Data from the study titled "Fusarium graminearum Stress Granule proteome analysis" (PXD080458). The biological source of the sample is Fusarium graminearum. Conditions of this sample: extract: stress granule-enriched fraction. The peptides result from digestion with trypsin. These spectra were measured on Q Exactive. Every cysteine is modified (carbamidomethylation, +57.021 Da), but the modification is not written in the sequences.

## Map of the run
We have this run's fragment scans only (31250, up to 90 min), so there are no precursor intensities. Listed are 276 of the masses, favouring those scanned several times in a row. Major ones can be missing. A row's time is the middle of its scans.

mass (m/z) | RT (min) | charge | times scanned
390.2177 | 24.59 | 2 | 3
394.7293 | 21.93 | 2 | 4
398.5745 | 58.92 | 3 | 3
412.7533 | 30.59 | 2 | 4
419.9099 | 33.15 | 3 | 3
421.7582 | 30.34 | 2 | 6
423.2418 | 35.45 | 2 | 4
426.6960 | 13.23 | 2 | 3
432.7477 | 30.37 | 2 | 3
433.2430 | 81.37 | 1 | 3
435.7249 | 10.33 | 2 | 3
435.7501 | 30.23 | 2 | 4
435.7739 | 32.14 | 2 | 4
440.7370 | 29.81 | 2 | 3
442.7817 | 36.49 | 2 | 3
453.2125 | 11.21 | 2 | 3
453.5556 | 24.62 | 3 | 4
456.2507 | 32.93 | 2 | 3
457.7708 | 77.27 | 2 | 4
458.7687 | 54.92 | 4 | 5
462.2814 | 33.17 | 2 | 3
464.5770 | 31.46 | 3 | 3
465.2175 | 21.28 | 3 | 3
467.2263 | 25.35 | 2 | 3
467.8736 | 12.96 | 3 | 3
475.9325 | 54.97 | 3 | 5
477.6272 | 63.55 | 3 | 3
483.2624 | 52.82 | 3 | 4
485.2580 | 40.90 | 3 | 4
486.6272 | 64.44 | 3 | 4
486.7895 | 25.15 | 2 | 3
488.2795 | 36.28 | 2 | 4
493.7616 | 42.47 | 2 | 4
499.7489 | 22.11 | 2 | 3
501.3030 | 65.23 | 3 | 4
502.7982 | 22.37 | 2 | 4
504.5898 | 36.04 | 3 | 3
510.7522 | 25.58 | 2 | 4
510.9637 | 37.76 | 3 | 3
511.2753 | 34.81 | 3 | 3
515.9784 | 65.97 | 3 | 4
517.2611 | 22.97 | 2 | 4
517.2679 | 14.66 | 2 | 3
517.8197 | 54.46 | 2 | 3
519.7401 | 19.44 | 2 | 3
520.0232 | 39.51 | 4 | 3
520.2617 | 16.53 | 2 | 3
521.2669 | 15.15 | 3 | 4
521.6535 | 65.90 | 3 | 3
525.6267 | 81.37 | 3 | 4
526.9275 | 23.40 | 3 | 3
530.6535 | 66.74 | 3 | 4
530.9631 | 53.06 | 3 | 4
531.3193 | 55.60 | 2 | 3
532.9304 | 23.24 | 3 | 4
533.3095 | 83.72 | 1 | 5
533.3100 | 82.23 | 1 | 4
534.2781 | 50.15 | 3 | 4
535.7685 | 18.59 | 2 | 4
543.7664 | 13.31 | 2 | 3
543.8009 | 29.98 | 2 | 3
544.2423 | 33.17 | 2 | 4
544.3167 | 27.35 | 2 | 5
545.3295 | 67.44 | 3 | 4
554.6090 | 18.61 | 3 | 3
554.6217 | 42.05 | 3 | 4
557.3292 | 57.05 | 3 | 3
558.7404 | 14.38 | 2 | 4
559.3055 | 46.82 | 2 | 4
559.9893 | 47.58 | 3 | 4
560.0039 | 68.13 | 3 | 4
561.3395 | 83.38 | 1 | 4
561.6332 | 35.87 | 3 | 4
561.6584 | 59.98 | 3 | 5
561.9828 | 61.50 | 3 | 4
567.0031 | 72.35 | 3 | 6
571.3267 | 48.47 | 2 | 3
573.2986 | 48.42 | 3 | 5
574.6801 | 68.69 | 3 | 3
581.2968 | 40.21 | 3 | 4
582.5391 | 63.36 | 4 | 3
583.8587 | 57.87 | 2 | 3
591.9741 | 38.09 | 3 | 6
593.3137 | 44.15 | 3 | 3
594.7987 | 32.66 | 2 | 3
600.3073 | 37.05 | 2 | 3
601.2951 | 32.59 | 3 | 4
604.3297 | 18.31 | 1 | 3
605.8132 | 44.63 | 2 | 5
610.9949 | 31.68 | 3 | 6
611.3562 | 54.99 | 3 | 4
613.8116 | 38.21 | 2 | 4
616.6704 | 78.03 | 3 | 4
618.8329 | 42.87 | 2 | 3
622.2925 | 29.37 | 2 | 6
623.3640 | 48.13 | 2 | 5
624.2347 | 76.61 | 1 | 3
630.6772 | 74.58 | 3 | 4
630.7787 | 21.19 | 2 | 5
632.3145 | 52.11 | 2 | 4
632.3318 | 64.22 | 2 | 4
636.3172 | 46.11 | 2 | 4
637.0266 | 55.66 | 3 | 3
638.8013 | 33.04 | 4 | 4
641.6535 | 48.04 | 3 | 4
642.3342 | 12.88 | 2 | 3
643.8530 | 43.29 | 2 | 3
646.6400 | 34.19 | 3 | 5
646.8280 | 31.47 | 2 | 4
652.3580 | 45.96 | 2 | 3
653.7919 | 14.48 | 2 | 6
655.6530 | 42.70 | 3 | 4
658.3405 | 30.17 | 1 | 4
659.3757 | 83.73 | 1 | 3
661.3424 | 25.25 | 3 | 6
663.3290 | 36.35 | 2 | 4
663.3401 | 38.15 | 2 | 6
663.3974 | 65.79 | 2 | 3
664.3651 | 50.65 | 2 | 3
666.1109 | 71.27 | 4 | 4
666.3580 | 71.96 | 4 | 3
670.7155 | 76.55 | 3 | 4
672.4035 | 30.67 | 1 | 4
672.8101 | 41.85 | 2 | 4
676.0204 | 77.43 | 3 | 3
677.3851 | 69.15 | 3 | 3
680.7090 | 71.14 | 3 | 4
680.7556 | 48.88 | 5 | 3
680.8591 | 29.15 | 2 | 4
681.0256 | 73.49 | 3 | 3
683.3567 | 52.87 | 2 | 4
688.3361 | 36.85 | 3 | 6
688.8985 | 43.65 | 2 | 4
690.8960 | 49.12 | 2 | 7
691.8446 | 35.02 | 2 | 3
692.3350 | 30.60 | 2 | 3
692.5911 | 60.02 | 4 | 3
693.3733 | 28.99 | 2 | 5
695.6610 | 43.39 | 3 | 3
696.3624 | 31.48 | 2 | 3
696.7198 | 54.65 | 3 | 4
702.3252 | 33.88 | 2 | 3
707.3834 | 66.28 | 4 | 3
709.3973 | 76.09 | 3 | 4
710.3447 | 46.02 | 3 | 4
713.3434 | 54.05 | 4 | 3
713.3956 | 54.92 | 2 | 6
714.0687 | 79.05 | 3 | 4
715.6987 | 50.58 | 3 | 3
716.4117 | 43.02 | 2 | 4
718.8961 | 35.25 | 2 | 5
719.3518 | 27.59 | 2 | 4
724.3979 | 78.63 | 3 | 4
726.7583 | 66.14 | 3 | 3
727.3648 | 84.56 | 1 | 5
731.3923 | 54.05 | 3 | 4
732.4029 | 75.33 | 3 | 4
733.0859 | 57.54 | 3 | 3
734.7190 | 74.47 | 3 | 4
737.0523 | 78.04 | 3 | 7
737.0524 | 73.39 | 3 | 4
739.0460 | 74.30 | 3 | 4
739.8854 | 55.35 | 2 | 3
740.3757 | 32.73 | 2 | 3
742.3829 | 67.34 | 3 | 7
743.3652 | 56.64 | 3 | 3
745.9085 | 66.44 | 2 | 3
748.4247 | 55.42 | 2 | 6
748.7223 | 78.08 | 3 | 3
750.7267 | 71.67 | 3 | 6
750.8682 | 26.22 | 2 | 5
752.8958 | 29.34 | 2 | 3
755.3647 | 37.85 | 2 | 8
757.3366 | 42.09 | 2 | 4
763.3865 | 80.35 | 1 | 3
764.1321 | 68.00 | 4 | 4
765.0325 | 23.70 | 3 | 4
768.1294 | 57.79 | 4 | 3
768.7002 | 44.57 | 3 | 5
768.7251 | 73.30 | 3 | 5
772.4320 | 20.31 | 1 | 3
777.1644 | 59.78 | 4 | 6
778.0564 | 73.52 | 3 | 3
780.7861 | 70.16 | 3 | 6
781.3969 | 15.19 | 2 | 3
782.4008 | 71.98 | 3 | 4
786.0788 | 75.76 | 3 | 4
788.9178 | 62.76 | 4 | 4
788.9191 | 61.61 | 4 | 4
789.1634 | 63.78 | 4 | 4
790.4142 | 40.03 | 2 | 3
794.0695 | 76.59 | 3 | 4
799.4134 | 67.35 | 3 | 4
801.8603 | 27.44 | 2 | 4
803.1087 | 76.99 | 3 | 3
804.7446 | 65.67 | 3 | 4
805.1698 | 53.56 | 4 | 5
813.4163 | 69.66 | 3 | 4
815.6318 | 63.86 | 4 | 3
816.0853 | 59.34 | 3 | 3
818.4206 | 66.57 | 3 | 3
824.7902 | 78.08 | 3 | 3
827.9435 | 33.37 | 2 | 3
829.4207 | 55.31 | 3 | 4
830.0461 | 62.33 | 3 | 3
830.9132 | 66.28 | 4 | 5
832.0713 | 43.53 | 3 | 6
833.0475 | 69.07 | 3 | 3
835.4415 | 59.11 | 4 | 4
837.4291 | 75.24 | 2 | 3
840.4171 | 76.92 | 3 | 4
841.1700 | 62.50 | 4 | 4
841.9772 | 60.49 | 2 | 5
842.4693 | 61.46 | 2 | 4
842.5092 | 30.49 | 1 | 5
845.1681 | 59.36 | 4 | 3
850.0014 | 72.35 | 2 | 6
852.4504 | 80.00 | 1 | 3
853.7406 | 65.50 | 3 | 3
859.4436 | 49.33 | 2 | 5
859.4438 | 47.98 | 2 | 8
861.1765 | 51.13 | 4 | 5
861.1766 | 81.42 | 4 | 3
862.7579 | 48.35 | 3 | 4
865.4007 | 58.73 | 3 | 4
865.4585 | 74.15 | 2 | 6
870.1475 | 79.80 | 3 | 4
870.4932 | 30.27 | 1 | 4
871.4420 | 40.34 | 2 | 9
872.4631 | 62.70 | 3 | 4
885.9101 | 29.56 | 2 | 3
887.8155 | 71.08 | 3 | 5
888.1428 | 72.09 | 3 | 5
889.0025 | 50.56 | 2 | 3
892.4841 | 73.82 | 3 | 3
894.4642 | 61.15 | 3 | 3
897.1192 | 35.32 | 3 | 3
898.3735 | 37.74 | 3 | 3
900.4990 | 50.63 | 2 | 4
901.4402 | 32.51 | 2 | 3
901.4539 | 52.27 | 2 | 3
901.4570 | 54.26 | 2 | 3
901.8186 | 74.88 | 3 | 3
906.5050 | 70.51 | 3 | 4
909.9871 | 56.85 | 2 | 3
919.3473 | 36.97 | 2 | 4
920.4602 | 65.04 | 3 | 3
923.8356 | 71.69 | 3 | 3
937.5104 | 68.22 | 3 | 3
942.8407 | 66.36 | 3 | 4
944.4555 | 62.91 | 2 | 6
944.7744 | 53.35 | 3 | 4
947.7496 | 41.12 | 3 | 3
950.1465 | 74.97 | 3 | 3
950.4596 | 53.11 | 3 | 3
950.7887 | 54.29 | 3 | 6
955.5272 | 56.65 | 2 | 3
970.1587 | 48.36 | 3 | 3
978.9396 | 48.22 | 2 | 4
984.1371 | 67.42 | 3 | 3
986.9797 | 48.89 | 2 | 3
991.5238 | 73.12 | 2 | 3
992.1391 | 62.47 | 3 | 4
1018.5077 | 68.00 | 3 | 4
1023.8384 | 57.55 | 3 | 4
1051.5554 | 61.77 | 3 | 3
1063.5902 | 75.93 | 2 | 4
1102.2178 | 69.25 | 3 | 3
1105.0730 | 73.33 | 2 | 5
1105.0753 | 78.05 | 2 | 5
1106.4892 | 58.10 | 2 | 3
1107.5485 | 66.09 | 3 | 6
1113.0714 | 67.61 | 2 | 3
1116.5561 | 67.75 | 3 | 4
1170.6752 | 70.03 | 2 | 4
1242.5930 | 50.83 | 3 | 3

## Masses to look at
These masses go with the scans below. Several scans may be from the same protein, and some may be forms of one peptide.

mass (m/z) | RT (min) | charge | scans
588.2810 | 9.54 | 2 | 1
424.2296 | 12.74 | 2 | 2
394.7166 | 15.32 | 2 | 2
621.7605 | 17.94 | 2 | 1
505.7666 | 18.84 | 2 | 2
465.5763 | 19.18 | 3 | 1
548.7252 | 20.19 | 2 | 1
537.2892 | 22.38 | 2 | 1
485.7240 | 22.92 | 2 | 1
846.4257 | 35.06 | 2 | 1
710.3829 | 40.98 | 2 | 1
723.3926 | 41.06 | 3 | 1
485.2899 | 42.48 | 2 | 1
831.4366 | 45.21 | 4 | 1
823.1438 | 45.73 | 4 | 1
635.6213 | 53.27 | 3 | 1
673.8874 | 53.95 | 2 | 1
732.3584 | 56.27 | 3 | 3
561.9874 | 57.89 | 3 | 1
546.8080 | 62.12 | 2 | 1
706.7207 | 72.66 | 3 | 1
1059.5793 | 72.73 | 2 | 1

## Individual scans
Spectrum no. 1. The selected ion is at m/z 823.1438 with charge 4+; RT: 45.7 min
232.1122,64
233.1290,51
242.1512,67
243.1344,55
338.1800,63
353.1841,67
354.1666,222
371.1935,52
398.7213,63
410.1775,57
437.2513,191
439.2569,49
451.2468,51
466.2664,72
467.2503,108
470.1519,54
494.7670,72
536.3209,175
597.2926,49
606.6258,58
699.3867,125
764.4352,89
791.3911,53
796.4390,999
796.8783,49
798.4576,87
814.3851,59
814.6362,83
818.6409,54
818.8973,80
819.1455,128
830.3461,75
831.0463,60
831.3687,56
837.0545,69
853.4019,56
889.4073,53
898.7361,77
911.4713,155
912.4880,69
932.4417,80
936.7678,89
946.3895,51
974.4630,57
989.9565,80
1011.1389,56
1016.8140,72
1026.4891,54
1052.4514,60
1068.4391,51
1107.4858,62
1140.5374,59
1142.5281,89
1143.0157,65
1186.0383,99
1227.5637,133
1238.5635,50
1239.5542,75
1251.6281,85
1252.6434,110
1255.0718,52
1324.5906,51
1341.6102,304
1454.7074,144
Assignments: 338.18 y2, 437.25 y3, 536.32 y4, 699.39 y5, 796.44 y6, 398.72 y6^2, 911.47 y7, 1026.49 y8, 1140.54 y9, 1227.56 y10, 1341.61 y11, 1454.71 y12, 853.40 y15^2, 932.44 y17^2, 989.96 y18^2, 1142.53 y21^2, 1186.04 y22^2, 1016.81 y28^3, 242.15 b2, 371.19 b3, 1324.59 y11-17, 353.18 b3-18, 354.17 b3-17, 466.27 b4-18, 467.25 b4-17, 764.44 b7-18, 451.25 b8-18^2, 494.77 b9-18^2, 1238.56 b24-18^2, 818.64 precursor-18^4, 818.90 precursor-17^4, 243.13 int(IE), 410.18 int(GQHS), 819.15 precursor-17^4 isotope
Hits: {"QIELLGQHSASFDSAGGHLNSNDDPYVVYR": "99%"}

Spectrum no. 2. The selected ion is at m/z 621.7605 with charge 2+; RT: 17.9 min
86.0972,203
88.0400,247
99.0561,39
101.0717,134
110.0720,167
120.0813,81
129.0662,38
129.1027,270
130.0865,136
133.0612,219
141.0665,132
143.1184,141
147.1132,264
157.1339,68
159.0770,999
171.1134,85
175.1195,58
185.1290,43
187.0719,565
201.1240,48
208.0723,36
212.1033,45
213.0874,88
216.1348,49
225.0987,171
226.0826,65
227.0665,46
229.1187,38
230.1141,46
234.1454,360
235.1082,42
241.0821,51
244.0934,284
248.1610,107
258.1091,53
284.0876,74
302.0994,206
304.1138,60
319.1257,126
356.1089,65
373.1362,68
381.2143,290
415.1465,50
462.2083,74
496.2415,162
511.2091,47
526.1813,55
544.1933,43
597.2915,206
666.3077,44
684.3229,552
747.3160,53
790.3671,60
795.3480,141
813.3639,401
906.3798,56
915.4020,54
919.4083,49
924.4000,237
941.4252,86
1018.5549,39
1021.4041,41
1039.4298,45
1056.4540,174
Assignments: 147.11 y1, 234.15 y2, 381.21 y3, 496.24 y4, 597.29 y5, 684.32 y6, 813.36 y7, 941.43 y8, 1056.45 y9, 187.07 b2, 302.10 b3, 129.10 y1-18, 130.09 y1-17, 216.13 y2-18, 666.31 y6-18, 795.35 y7-18, 924.40 y8-17, 462.21 y8-18^2, 1039.43 y9-17, 284.09 b3-18, 88.04 a1, 159.08 a2, 230.11 int(QE-28), 235.11 int(FS), 244.09 int(DQ), 258.11 int(QE), 304.11 int(STD), 373.14 int(DQE), 101.07 immonium Q, 120.08 immonium F
Hits: {"DADQESTDFSK": "99%"}

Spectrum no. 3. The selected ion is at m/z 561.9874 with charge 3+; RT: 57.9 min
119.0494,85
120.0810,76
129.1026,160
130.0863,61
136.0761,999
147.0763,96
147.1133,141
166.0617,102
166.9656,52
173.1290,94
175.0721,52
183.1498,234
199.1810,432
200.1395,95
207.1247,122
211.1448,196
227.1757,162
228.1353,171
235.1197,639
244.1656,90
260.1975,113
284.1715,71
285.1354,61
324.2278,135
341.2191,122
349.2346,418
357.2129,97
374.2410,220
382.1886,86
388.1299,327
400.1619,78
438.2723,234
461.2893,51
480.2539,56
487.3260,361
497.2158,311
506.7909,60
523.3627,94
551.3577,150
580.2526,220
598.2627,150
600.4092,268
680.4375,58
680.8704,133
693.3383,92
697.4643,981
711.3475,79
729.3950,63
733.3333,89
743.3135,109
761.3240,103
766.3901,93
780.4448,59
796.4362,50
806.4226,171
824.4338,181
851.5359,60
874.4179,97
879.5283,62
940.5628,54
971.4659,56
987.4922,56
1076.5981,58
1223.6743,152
Assignments: 147.11 y1, 260.20 y2, 374.24 y3, 487.33 y4, 244.17 y4^2, 600.41 y5, 697.46 y6, 349.23 y6^2, 1076.60 y9, 1223.67 y10, 680.87 y11^2, 729.40 y12^2, 227.18 b2, 324.23 b3, 461.29 b4, 824.43 b7, 987.49 b8, 129.10 y1-18, 130.09 y1-17, 357.21 y3-17, 680.44 y6-17, 806.42 b7-18, 199.18 a2, 796.44 a7, 183.15 int(LP-28), 200.14 int(LN-28), 207.12 int(PH-28), 211.14 int(LP), 228.14 int(LN), 235.12 int(PH), 285.14 int(HF), 341.22 int(LLN), 382.19 int(PHF), 400.16 int(HFD), 438.27 int(PLLN), 497.22 int(PHFD), 551.36 int(PLLNL), 598.26 int(PHFDT), 761.32 int(PHFDTY), 120.08 immonium F, 136.08 immonium Y
Hits: {"ILPHFDTYPLLNLK": "99%"}

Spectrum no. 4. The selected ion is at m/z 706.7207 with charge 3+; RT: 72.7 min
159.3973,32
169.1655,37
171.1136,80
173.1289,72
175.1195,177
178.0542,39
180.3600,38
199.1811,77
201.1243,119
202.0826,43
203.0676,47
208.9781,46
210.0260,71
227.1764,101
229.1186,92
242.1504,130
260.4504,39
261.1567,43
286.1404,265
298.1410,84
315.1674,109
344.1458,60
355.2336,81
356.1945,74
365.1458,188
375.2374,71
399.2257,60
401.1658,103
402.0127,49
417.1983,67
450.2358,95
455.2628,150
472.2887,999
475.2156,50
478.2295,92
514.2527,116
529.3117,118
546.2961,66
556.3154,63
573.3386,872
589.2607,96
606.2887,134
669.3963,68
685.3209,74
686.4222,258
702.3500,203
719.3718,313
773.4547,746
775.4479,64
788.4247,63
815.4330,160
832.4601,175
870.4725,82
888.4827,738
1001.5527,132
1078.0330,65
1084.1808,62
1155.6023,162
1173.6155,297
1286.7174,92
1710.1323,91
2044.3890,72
Assignments: 175.12 y1, 375.24 y3, 472.29 y4, 573.34 y5, 686.42 y6, 773.45 y7, 888.48 y8, 1173.62 y11, 365.15 b3, 478.23 b4, 606.29 b5, 719.37 b6, 832.46 b7, 455.26 y4-17, 556.32 y5-17, 669.40 y6-17, 870.47 y8-18, 1155.60 y11-18, 589.26 b5-17, 702.35 b6-17, 815.43 b7-17, 450.24 a4, 171.11 int(IG), 173.13 int(SL-28), 199.18 int(LI-28), 201.12 int(SL), 202.08 int(SN), 203.07 int(DS), 227.18 int(LI), 229.12 int(DL), 242.15 int(LQ), 286.14 int(IGD), 315.17 int(SNL), 344.15 int(DLD), 355.23 int(LQL), 356.19 int(NLQ), 399.23 int(IIGD), 401.17 int(GDLD), 417.20 int(DSLT)
Hits: {"YSNLQLIIGDLDSLTPTVR": "99%"}

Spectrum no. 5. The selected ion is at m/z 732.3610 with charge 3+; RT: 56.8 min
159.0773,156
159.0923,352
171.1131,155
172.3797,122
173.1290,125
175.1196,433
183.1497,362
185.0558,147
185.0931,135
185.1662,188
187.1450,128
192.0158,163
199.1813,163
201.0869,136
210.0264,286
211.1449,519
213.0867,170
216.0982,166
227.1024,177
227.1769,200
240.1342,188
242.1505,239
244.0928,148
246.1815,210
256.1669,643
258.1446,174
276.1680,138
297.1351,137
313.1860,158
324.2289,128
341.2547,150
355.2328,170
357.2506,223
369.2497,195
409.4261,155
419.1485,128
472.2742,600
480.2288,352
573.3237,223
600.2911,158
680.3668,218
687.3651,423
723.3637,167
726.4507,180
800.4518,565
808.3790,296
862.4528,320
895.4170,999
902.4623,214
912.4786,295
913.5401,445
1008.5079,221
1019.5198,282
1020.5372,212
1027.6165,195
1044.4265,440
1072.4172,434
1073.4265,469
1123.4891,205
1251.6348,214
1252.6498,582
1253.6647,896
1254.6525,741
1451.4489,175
Assignments: nothing assigned
Hits: no peptide assigned

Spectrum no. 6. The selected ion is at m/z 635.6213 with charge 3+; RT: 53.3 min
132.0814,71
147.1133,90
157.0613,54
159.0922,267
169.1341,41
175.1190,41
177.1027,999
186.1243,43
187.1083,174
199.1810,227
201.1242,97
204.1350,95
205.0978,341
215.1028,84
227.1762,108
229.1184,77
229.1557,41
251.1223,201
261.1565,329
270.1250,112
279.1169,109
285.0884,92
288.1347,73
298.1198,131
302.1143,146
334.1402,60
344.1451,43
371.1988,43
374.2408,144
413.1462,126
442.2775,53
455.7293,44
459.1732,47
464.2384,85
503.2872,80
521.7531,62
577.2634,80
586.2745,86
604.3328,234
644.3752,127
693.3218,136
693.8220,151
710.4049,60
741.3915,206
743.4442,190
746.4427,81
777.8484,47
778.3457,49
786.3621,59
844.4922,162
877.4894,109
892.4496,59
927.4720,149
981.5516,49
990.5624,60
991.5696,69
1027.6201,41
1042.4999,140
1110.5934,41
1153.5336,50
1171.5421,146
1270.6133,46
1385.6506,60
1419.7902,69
Assignments: 147.11 y1, 204.14 y2, 261.16 y3, 374.24 y4, 503.29 y5, 604.33 y6, 741.39 y7, 371.20 y7^2, 927.47 y8, 464.24 y8^2, 1042.50 y9, 521.75 y9^2, 1171.54 y10, 586.27 y10^2, 1270.61 y11, 693.32 y12^2, 786.36 y13^2, 205.10 b2, 334.14 b3, 186.12 y2-18, 187.11 y2-17, 455.73 y8-17^2, 1153.53 y10-18, 577.26 y10-18^2, 777.85 y13-17^2, 177.10 a2, 201.12 int(VE-28), 215.10 int(DV), 229.12 int(VE), 302.11 int(WD), 344.15 int(DVE), 459.17 int(DVED), 159.09 immonium W, 693.82 y12^2 isotope, 778.35 y13-17^2 isotope
Hits: {"GFEWDVEDWHTEIGGK": "99%"}
Probably co-isolated: LLVEEGLNHLPVIEHTVTTPIGR [z=4] - 175.12 y1, 227.18 b2, 442.28 y4, 644.38 y6, 743.44 y7, 844.49 y8, 981.55 y9, 1110.59 y10

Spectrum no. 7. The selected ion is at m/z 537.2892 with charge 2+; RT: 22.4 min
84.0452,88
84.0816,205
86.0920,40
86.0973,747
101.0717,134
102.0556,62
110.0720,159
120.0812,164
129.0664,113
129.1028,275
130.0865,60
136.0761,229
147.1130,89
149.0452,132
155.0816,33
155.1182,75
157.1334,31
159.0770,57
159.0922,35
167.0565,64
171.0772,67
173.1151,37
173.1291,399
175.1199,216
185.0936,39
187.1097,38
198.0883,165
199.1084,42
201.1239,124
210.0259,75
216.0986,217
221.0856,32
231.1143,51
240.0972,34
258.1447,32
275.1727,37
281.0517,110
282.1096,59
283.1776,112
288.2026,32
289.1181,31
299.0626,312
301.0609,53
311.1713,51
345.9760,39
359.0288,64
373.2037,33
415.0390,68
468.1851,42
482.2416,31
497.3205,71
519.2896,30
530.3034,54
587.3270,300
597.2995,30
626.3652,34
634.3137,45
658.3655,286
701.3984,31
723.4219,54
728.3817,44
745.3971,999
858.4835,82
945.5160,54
Assignments: 175.12 y1, 288.20 y2, 530.30 y4, 587.33 y5, 658.37 y6, 745.40 y7, 373.20 y7^2, 858.48 y8, 945.52 y9, 129.07 b2, 216.10 b3, 198.09 b3-18, 311.17 b4-18, 101.07 a2, 159.08 int(AS), 173.13 int(SI-28), 201.12 int(SI), 84.05 immonium Q-17, 86.10 immonium L/I
Hits: {"GASISAGNQLR": "99%"}

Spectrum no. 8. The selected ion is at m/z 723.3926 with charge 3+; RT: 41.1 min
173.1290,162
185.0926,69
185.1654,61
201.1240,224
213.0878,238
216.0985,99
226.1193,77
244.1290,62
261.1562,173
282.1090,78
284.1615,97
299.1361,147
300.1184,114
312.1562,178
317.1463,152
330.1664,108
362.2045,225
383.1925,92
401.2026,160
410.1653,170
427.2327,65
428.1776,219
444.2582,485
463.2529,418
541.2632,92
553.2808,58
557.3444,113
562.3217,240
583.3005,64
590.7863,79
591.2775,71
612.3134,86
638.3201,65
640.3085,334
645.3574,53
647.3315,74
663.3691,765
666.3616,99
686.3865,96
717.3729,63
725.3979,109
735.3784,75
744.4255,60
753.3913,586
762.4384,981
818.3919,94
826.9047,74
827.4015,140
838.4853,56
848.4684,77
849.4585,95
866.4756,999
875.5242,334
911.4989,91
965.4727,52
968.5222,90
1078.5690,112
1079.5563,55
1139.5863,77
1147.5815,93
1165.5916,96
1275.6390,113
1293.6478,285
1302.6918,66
Assignments: 261.16 y2, 362.20 y3, 463.25 y4, 562.32 y5, 663.37 y6, 762.44 y7, 875.52 y8, 1302.69 y12, 201.12 b2, 640.31 b6, 753.39 b7, 866.48 b8, 1165.59 b11, 583.30 b11^2, 1293.65 b12, 647.33 b12^2, 244.13 y2-17, 645.36 y6-18, 744.43 y7-18, 284.16 b3-18, 735.38 b7-18, 848.47 b8-18, 1147.58 b11-18, 1275.64 b12-18, 638.32 b12-18^2, 173.13 a2, 612.31 a6, 725.40 a7, 838.49 a8, 185.09 int(PD-28), 213.09 int(PD), 216.10 int(SQ), 282.11 int(PDS-18), 299.14 int(TTN-18), 300.12 int(PDS), 317.15 int(TTN), 428.18 int(PDSQ), 541.26 int(PDSQI)
Hits: {"LSTSNHILPDSQIVTVTTNK": "99%"}

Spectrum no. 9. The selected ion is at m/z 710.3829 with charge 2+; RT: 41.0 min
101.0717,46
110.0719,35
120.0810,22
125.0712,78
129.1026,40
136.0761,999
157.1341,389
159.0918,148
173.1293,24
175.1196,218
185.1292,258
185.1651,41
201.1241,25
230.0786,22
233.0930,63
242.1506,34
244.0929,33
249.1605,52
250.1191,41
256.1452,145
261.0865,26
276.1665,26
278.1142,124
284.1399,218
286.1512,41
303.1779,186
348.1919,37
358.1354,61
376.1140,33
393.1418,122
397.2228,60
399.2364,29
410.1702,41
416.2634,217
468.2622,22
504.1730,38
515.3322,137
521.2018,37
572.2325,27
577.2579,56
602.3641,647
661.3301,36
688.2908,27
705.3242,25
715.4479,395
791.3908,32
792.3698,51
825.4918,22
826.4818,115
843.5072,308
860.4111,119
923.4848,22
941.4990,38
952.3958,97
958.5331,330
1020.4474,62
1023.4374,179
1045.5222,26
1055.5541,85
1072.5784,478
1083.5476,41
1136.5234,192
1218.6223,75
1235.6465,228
Assignments: 175.12 y1, 303.18 y2, 416.26 y3, 515.33 y4, 602.36 y5, 715.45 y6, 843.51 y7, 958.53 y8, 1072.58 y9, 1235.65 y10, 185.13 b2, 348.19 b3, 577.26 b5, 705.32 b6, 286.15 y2-17, 399.24 y3-17, 825.49 y7-18, 826.48 y7-17, 1055.55 y9-17, 1218.62 y10-17, 688.29 b6-17, 157.13 a2, 173.13 int(LS-28), 201.12 int(LS), 230.08 int(ND), 242.15 int(QL), 244.09 int(DQ), 250.12 int(YN-28), 278.11 int(YN), 358.14 int(NDQ), 393.14 int(YND), 521.20 int(YNDQ), 101.07 immonium Q, 136.08 immonium Y
Hits: {"ALYNDQLSVIQR": "99%"}

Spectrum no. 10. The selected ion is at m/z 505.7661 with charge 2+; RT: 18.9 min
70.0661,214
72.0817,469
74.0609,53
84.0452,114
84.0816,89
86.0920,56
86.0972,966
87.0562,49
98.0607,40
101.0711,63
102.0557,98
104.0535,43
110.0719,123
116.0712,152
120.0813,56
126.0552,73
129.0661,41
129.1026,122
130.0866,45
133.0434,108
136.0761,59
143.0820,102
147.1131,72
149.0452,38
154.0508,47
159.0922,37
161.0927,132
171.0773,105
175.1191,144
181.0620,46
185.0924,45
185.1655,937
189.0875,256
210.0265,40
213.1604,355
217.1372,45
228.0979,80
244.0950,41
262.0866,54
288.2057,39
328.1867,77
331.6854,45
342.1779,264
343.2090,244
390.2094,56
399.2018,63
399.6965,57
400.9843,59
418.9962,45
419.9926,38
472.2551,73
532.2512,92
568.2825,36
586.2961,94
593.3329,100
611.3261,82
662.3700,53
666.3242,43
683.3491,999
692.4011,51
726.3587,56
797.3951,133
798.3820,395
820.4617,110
Assignments: 175.12 y1, 343.21 y3, 472.26 y4, 586.30 y5, 683.35 y6, 342.18 y6^2, 798.38 y7, 399.70 y7^2, 213.16 b2, 328.19 b3, 568.28 y5-18, 666.32 y6-17, 185.17 a2, 244.10 int(NE), 70.07 immonium P, 72.08 immonium V, 84.05 immonium E-18, 86.10 immonium L/I, 87.06 immonium N, 102.06 immonium E
Hits: {"LVDPNEPAR": "99%"}

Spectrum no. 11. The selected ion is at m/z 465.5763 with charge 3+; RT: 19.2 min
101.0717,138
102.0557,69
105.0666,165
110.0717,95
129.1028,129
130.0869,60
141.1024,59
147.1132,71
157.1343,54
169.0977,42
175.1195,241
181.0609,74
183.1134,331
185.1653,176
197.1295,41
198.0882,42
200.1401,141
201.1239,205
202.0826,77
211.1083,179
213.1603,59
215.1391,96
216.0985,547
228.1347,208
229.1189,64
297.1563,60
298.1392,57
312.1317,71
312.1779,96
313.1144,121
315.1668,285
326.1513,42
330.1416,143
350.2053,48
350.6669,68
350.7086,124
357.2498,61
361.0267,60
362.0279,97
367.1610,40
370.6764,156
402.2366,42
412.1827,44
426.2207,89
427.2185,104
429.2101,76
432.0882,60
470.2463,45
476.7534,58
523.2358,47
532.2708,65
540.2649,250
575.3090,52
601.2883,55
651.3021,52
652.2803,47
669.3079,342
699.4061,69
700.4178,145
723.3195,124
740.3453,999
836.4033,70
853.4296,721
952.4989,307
Assignments: 175.12 y1, 312.18 y2, 426.22 y3, 540.26 y4, 669.31 y5, 740.35 y6, 370.68 y6^2, 853.43 y7, 427.22 y7^2, 952.50 y8, 476.75 y8^2, 228.13 b2, 315.17 b3, 523.24 y4-17, 651.30 y5-18, 652.28 y5-17, 326.15 y5-18^2, 723.32 y6-17, 836.40 y7-17, 532.27 y9-17^2, 211.11 b2-17, 297.16 b3-18, 298.14 b3-17, 200.14 a2, 185.17 int(VI-28), 198.09 int(SQ-18), 202.08 int(NS), 213.16 int(VI), 216.10 int(SQ), 312.13 int(NSQ-18), 330.14 int(NSQ), 429.21 int(NSQV), 101.07 immonium Q, 102.06 immonium E, 110.07 immonium H
Hits: {"LNSQVIAENNHR": "99%"}

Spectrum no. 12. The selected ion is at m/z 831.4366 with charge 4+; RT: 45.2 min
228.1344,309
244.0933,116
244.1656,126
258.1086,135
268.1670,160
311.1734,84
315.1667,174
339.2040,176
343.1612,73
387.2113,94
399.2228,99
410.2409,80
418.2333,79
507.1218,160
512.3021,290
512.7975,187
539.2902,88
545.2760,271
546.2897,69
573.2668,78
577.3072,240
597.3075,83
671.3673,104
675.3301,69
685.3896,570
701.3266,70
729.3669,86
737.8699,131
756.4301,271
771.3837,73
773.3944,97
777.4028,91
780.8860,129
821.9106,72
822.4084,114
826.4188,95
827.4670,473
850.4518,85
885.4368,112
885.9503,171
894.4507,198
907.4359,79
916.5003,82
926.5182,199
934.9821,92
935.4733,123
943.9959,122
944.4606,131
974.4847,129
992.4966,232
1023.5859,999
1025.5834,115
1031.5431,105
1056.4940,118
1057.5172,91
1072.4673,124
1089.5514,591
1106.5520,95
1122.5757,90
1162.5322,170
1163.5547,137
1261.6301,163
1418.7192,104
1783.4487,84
Assignments: 418.23 y4, 685.39 y7, 756.43 y8, 827.47 y9, 926.52 y10, 1023.59 y11, 512.30 y11^2, 228.13 b2, 315.17 b3, 894.45 b17^2, 944.00 b18^2, 539.29 y12-17^2, 821.91 b15-17^2, 885.44 b17-18^2, 885.95 b17-17^2, 934.98 b18-18^2, 935.47 b18-17^2, 1106.55 b22-17^2, 244.09 int(NE), 258.11 int(QE), 268.17 int(APV), 311.17 int(PVN), 339.20 int(APVA), 343.16 int(VNE), 399.22 int(SPIT), 410.24 int(PAVAA), 822.41 b15-17^2 isotope
Hits: {"VQSPITPVNEHSIQEAGVVGGEAPVAAPAVAAEK": "90%"}

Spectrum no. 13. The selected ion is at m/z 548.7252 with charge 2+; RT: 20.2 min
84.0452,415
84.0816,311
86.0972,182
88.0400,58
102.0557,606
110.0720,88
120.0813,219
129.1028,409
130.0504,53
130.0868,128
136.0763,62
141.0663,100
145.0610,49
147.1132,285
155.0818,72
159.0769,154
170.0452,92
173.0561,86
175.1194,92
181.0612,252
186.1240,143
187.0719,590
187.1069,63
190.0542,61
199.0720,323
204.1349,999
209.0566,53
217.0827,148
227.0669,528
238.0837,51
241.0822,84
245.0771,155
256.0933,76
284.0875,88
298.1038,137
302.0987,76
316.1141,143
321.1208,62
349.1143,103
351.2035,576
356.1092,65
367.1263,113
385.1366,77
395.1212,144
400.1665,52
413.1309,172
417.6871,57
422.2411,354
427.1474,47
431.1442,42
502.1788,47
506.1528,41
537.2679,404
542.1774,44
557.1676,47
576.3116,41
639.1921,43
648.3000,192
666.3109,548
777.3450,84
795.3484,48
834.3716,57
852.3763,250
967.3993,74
Assignments: 147.11 y1, 204.13 y2, 351.20 y3, 422.24 y4, 537.27 y5, 666.31 y6, 795.35 y7, 852.38 y8, 967.40 y9, 245.08 b2, 302.10 b3, 431.14 b4, 129.10 y1-18, 130.09 y1-17, 186.12 y2-18, 187.11 y2-17, 648.30 y6-18, 777.35 y7-18, 834.37 y8-18, 417.69 y8-18^2, 227.07 b2-18, 284.09 b3-18, 413.13 b4-18, 542.18 b5-18, 102.06 a1, 217.08 a2, 145.06 int(DG-28), 159.08 int(GE-28), 173.06 int(DG), 187.07 int(GE), 298.10 int(GEE-18), 316.11 int(GEE), 84.05 immonium E-18, 84.08 immonium K-17, 88.04 immonium D, 120.08 immonium F
Hits: {"EDGEEDAFGK": "99%"}

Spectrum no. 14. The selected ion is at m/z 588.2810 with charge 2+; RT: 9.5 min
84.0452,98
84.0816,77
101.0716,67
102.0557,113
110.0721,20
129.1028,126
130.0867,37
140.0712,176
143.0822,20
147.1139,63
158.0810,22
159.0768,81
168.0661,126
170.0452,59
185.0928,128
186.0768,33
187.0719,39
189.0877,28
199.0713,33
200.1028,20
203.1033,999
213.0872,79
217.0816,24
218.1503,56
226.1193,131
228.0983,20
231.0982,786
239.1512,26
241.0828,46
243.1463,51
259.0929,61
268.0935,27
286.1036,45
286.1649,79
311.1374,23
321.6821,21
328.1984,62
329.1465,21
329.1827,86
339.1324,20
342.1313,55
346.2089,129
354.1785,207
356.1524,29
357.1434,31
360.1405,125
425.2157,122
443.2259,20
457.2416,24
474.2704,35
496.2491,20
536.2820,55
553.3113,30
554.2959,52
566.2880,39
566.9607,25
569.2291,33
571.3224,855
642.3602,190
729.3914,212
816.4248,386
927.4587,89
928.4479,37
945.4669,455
Assignments: 147.11 y1, 218.15 y2, 346.21 y3, 474.27 y4, 571.32 y5, 286.16 y5^2, 642.36 y6, 321.68 y6^2, 729.39 y7, 816.42 y8, 945.47 y9, 231.10 b2, 360.14 b3, 129.10 y1-18, 130.09 y1-17, 328.20 y3-18, 329.18 y3-17, 457.24 y4-17, 554.30 y5-17, 927.46 y9-18, 928.45 y9-17, 213.09 b2-18, 342.13 b3-18, 203.10 a2, 159.08 int(SA), 189.09 int(ES-28), 199.07 int(ES-18), 200.10 int(QA), 217.08 int(ES), 226.12 int(PQ), 241.08 int(EE-18), 259.09 int(EE), 354.18 int(PQQ), 425.22 int(APQQ), 84.05 immonium E-18, 84.08 immonium K-17, 101.07 immonium Q, 102.06 immonium E
Hits: {"TEESSAPQQAK": "99%"}

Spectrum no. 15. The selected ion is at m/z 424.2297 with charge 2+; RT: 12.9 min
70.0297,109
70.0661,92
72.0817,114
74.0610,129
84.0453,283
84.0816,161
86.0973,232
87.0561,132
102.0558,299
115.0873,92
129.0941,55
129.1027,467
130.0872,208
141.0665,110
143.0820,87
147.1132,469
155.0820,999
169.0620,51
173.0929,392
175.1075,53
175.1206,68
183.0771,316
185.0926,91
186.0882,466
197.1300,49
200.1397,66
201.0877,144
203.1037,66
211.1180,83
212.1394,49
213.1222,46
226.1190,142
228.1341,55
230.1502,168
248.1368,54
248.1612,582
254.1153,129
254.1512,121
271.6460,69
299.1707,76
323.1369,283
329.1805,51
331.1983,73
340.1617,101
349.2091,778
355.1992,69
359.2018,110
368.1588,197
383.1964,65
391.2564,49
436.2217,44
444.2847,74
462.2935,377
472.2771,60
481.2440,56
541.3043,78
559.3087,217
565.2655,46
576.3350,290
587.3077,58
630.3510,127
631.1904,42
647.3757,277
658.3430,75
Assignments: 147.11 y1, 248.16 y2, 349.21 y3, 462.29 y4, 576.34 y5, 647.38 y6, 201.09 b2, 129.10 y1-18, 130.09 y1-17, 230.15 y2-18, 331.20 y3-18, 444.28 y4-18, 559.31 y5-17, 630.35 y6-17, 183.08 b2-18, 254.12 b3-18, 368.16 b4-18, 481.24 b5-18, 102.06 a1, 173.09 a2, 115.09 int(AA-28), 143.08 int(AA), 175.11 int(TT-28), 185.09 int(TT-18), 186.09 int(AN), 200.14 int(NI-28), 203.10 int(TT), 228.13 int(NI), 299.17 int(ANI), 329.18 int(NIT), 74.06 immonium T, 84.05 immonium E-18, 84.08 immonium K-17, 86.10 immonium L/I, 87.06 immonium N
Hits: {"EAANITTK": "99%"}

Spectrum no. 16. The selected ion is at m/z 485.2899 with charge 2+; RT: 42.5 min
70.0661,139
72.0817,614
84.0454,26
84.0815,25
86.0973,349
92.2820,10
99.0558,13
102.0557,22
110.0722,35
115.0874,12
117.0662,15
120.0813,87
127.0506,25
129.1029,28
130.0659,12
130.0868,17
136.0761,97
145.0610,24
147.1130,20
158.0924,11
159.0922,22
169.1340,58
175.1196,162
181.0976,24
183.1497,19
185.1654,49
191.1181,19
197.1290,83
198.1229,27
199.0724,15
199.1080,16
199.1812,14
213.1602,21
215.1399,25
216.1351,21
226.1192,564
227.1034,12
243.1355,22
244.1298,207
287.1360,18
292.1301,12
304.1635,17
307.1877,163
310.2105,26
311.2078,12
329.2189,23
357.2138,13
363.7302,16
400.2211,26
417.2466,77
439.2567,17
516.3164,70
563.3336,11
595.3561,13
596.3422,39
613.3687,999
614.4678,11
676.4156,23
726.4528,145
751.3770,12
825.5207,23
Assignments: 175.12 y1, 304.16 y2, 417.25 y3, 516.32 y4, 613.37 y5, 307.19 y5^2, 726.45 y6, 363.73 y6^2, 825.52 y7, 145.06 b2, 244.13 b3, 357.21 b4, 158.09 y1-17, 287.14 y2-17, 400.22 y3-17, 595.36 y5-18, 596.34 y5-17, 127.05 b2-18, 226.12 b3-18, 117.07 a2, 216.14 a3, 329.22 a4, 169.13 int(PV-28), 185.17 int(VL-28), 197.13 int(PV), 213.16 int(VL), 215.14 int(LE-28), 243.14 int(LE), 310.21 int(VLP), 439.26 int(PVLE), 70.07 immonium P, 72.08 immonium V, 84.05 immonium E-18, 86.10 immonium L/I, 102.06 immonium E
Hits: {"GSVLPVLER": "99%"}

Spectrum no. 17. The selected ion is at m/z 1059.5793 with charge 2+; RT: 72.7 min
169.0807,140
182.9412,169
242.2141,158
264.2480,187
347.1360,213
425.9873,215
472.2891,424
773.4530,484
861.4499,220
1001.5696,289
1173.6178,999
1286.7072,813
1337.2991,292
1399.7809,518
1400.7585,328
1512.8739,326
The same neutral mass as scan 4, in a different charge state and at about the same time. The peaks in common include that scan's y4, y7 and y11.
Assignments: 472.29 y4, 773.45 y7, 1001.57 y9, 1173.62 y11, 1286.71 y12, 1399.78 y13, 1512.87 y14, 347.14 b3-18
Hits: {"YSNLQLIIGDLDSLTPTVR": "90%"}

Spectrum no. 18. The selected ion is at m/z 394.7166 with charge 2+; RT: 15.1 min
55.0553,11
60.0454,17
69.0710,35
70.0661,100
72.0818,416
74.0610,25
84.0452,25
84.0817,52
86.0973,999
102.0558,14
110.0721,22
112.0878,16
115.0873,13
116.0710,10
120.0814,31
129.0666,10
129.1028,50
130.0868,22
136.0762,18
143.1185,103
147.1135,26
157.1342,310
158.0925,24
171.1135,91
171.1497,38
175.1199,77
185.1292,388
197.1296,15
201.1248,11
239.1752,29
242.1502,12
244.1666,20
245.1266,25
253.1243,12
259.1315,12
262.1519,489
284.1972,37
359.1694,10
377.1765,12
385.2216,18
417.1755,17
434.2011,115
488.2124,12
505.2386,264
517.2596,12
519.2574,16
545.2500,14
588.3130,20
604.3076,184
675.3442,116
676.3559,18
Assignments: 175.12 y1, 262.15 y2, 377.18 y3, 505.24 y4, 253.12 y4^2, 604.31 y5, 185.13 b2, 284.20 b3, 158.09 y1-17, 245.13 y2-17, 359.17 y3-18, 488.21 y4-17, 157.13 a2, 60.05 immonium S, 72.08 immonium V, 84.05 immonium Q-17, 86.10 immonium L/I, 112.09 immonium R-17
Hits: {"ALVQDSR": "85%", "AIVGDASR": "10%"}
The evidence is split between these peptides.

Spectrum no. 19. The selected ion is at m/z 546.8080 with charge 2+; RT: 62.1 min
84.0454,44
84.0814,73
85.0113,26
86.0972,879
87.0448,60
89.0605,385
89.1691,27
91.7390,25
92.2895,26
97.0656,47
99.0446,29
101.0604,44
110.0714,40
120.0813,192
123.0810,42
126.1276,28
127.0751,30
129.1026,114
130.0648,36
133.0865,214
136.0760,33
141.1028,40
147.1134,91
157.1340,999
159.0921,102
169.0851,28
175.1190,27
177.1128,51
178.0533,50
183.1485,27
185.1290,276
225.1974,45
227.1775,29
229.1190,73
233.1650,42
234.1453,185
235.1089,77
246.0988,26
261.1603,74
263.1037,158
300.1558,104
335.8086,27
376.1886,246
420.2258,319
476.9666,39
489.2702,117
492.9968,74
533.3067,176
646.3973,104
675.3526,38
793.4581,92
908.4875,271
Assignments: 147.11 y1, 234.15 y2, 420.23 y3, 533.31 y4, 646.40 y5, 793.46 y6, 908.49 y7, 185.13 b2, 300.16 b3, 129.10 y1-18, 157.13 a2, 227.18 int(LL), 229.12 int(LD), 233.17 int(FL-28), 235.11 int(DF-28), 261.16 int(FL), 263.10 int(DF), 376.19 int(LDF), 489.27 int(LDFL), 84.08 immonium K-17, 86.10 immonium L/I, 120.08 immonium F, 159.09 immonium W
Hits: {"ALDFLLWSK": "99%"}

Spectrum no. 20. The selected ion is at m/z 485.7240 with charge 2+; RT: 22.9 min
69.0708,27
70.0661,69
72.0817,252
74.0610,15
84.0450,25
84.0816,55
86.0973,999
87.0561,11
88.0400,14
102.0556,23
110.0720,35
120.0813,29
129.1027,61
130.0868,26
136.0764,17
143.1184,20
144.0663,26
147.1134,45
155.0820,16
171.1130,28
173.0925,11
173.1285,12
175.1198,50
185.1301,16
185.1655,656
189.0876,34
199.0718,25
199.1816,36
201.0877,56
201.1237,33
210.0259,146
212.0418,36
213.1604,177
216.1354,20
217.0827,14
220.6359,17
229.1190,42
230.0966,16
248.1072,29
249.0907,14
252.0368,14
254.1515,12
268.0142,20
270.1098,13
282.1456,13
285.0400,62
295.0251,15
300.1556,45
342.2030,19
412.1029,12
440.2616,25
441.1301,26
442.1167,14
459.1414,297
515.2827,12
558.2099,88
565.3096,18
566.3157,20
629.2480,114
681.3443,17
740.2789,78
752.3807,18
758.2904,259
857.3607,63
Assignments: nothing assigned
Hits: none found

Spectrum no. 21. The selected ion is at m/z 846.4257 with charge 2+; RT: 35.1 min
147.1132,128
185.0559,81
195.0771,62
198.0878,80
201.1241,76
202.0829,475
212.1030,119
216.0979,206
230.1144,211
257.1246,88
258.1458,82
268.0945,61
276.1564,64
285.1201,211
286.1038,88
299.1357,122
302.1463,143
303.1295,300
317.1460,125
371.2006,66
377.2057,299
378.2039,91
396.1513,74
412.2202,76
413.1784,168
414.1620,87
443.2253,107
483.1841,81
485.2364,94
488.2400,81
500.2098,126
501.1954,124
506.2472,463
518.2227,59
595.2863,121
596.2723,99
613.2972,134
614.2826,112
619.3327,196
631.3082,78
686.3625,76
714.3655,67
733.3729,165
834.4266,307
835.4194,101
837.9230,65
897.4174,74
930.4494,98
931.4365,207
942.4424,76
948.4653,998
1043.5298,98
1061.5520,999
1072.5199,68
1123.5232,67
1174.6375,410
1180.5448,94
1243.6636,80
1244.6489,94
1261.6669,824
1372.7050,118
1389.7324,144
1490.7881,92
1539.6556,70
Assignments: 147.11 y1, 276.16 y2, 377.21 y3, 506.25 y4, 619.33 y5, 733.37 y6, 834.43 y7, 948.47 y8, 1061.55 y9, 1174.64 y10, 1261.67 y11, 1389.73 y12, 1490.79 y13, 202.08 b2, 303.13 b3, 518.22 b5, 631.31 b6, 258.15 y2-18, 488.24 y4-18, 930.45 y8-18, 931.44 y8-17, 1243.66 y11-18, 1244.65 y11-17, 1372.71 y12-17, 686.36 y12-18^2, 185.06 b2-17, 285.12 b3-18, 286.10 b3-17, 413.18 b4-18, 414.16 b4-17, 500.21 b5-18, 501.20 b5-17, 613.30 b6-18, 614.28 b6-17, 837.92 precursor-17^2, 198.09 int(NT-18), 201.12 int(SL), 212.10 int(TQ-18), 216.10 int(NT), 230.11 int(TQ), 299.14 int(TQS-18), 317.15 int(TQS), 443.23 int(INTN)
Hits: {"SNTQSLINTNIETEK": "99%"}

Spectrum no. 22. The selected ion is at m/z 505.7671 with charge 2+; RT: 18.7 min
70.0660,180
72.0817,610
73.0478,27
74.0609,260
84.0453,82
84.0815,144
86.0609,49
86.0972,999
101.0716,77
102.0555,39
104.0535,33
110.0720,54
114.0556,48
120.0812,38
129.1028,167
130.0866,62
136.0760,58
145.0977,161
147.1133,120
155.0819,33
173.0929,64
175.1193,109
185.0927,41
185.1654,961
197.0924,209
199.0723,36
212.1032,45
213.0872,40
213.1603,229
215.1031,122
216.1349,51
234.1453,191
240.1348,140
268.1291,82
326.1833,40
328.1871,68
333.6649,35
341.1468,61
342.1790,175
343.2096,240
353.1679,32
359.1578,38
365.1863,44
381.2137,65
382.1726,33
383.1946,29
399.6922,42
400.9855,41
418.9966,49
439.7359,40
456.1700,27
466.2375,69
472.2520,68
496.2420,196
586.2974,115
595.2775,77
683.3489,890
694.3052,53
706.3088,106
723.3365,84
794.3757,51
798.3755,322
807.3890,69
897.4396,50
Same precursor as scan 10 and at about the same time. The peaks in common include scan 10's y1, y3, y4, y5, y6, y6^2, y7 and y7^2.
Assignments: 175.12 y1, 343.21 y3, 472.25 y4, 586.30 y5, 683.35 y6, 342.18 y6^2, 798.38 y7, 399.69 y7^2, 897.44 y8, 213.16 b2, 328.19 b3, 326.18 y3-17, 333.66 y6-17^2, 185.17 a2, 185.09 int(DP-28), 212.10 int(PN), 213.09 int(DP), 215.10 int(VD), 341.15 int(PNE), 456.17 int(DPNE), 70.07 immonium P, 72.08 immonium V, 84.05 immonium E-18, 86.10 immonium L/I, 102.06 immonium E
Hits: {"LVDPNEPAR": "99%"}

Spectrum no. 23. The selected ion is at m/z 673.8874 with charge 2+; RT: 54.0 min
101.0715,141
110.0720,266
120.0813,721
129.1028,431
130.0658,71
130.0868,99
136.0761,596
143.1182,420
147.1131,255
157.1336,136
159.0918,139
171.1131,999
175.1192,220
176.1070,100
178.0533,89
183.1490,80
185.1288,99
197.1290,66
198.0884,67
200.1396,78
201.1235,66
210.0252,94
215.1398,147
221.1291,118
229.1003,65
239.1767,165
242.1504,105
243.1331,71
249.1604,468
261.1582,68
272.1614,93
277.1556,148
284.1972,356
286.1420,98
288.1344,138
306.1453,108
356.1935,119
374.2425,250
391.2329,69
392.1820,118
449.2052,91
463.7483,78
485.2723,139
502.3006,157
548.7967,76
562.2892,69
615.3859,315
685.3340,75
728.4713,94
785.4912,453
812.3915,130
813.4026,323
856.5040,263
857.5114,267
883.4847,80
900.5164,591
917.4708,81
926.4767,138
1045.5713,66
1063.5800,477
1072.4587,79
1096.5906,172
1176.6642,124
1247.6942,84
Assignments: 147.11 y1, 374.24 y3, 502.30 y4, 615.39 y5, 728.47 y6, 785.49 y7, 900.52 y8, 1063.58 y9, 1176.66 y10, 1247.69 y11, 171.11 b2, 284.20 b3, 562.29 b5, 129.10 y1-18, 130.09 y1-17, 485.27 y4-17, 883.48 y8-17, 1045.57 y9-18, 143.12 a2, 157.13 int(AL-28), 185.13 int(AL), 242.15 int(LQ), 249.16 int(LY-28), 277.16 int(LY), 286.14 int(DGI), 356.19 int(LQN), 392.18 int(LYD), 449.21 int(LYDG), 101.07 immonium Q, 136.08 immonium Y
Hits: {"VALYDGILQNIK": "99%"}

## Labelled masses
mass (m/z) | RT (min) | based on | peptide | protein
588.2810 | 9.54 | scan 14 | TEESSAPQQAK | Signal recognition particle subunit SRP68 (A0A4E9E0A7)
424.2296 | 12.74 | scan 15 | EAANITTK | Thiamine pyrophosphokinase (A0A2H3H960)
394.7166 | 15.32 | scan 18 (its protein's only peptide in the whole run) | ALVQDSR | PNPLA domain-containing protein (A0A2H3FZU1) (rests on one peptide)
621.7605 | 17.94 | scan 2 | DADQESTDFSK | Thiamine pyrophosphokinase (A0A2H3H960)
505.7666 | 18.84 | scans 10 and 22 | LVDPNEPAR | PH domain-containing protein (A0A2H3G0K0)
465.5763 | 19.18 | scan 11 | LNSQVIAENNHR | PH domain-containing protein (A0A2H3G0K0)
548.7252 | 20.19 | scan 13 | EDGEEDAFGK | Thiamine pyrophosphokinase (A0A2H3H960)
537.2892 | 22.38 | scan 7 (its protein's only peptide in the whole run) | GASISAGNQLR | GTP-binding protein ypt4 (A0A4E9DE78) (rests on one peptide)
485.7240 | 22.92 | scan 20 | not assigned | -
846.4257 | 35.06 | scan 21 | SNTQSLINTNIETEK | PH domain-containing protein (A0A2H3G0K0)
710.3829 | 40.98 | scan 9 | ALYNDQLSVIQR | PH domain-containing protein (A0A2H3G0K0)
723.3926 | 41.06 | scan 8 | LSTSNHILPDSQIVTVTTNK | Thiamine pyrophosphokinase (A0A2H3H960)
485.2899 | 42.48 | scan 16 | GSVLPVLER | PH domain-containing protein (A0A2H3G0K0)
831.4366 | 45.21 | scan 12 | VQSPITPVNEHSIQEAGVVGGEAPVAAPAVAAEK | PH domain-containing protein (A0A2H3G0K0)
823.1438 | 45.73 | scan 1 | QIELLGQHSASFDSAGGHLNSNDDPYVVYR | PH domain-containing protein (A0A2H3G0K0)
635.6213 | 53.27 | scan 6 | GFEWDVEDWHTEIGGK | Thiamine pyrophosphokinase (A0A2H3H960)
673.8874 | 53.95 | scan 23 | VALYDGILQNIK | Signal recognition particle subunit SRP68 (A0A4E9E0A7)
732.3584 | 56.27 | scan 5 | not assigned | -
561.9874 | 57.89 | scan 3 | ILPHFDTYPLLNLK | iorf406
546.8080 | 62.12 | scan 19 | ALDFLLWSK | iorf406
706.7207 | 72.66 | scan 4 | YSNLQLIIGDLDSLTPTVR | Thiamine pyrophosphokinase (A0A2H3H960)
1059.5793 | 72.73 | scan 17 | YSNLQLIIGDLDSLTPTVR | Thiamine pyrophosphokinase (A0A2H3H960)

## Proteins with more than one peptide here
- Scans 1, 9, 10, 11, 12, 16, 21 and 22: 7 peptides of PH domain-containing protein (FUG_LOCUS698, A0A2H3G0K0, Gibberella zeae). These scans cover residues 102-116, 120-128, 161-190, 196-207, 248-259, 277-285 and 442-475 of its 480 residues.
- Scans 2, 4, 6, 8, 13, 15 and 17: 6 peptides of Thiamine pyrophosphokinase (FUG_LOCUS477699, A0A2H3H960, Gibberella zeae). These scans cover residues 68-86, 101-111, 182-191 and 200-243 of its 259 residues.
- Scans 3 and 19: 2 peptides of LAGLIDADG endonuclease (iorf406, A0A3G2LJC4, Gibberella zeae). These scans cover residues 205-213 and 352-365 of its 406 residues.
- Scans 14 and 23: 2 peptides of Signal recognition particle subunit SRP68 (FUG_LOCUS356130, A0A4E9E0A7, Gibberella zeae). These scans cover residues 447-458 and 645-655 of its 664 residues.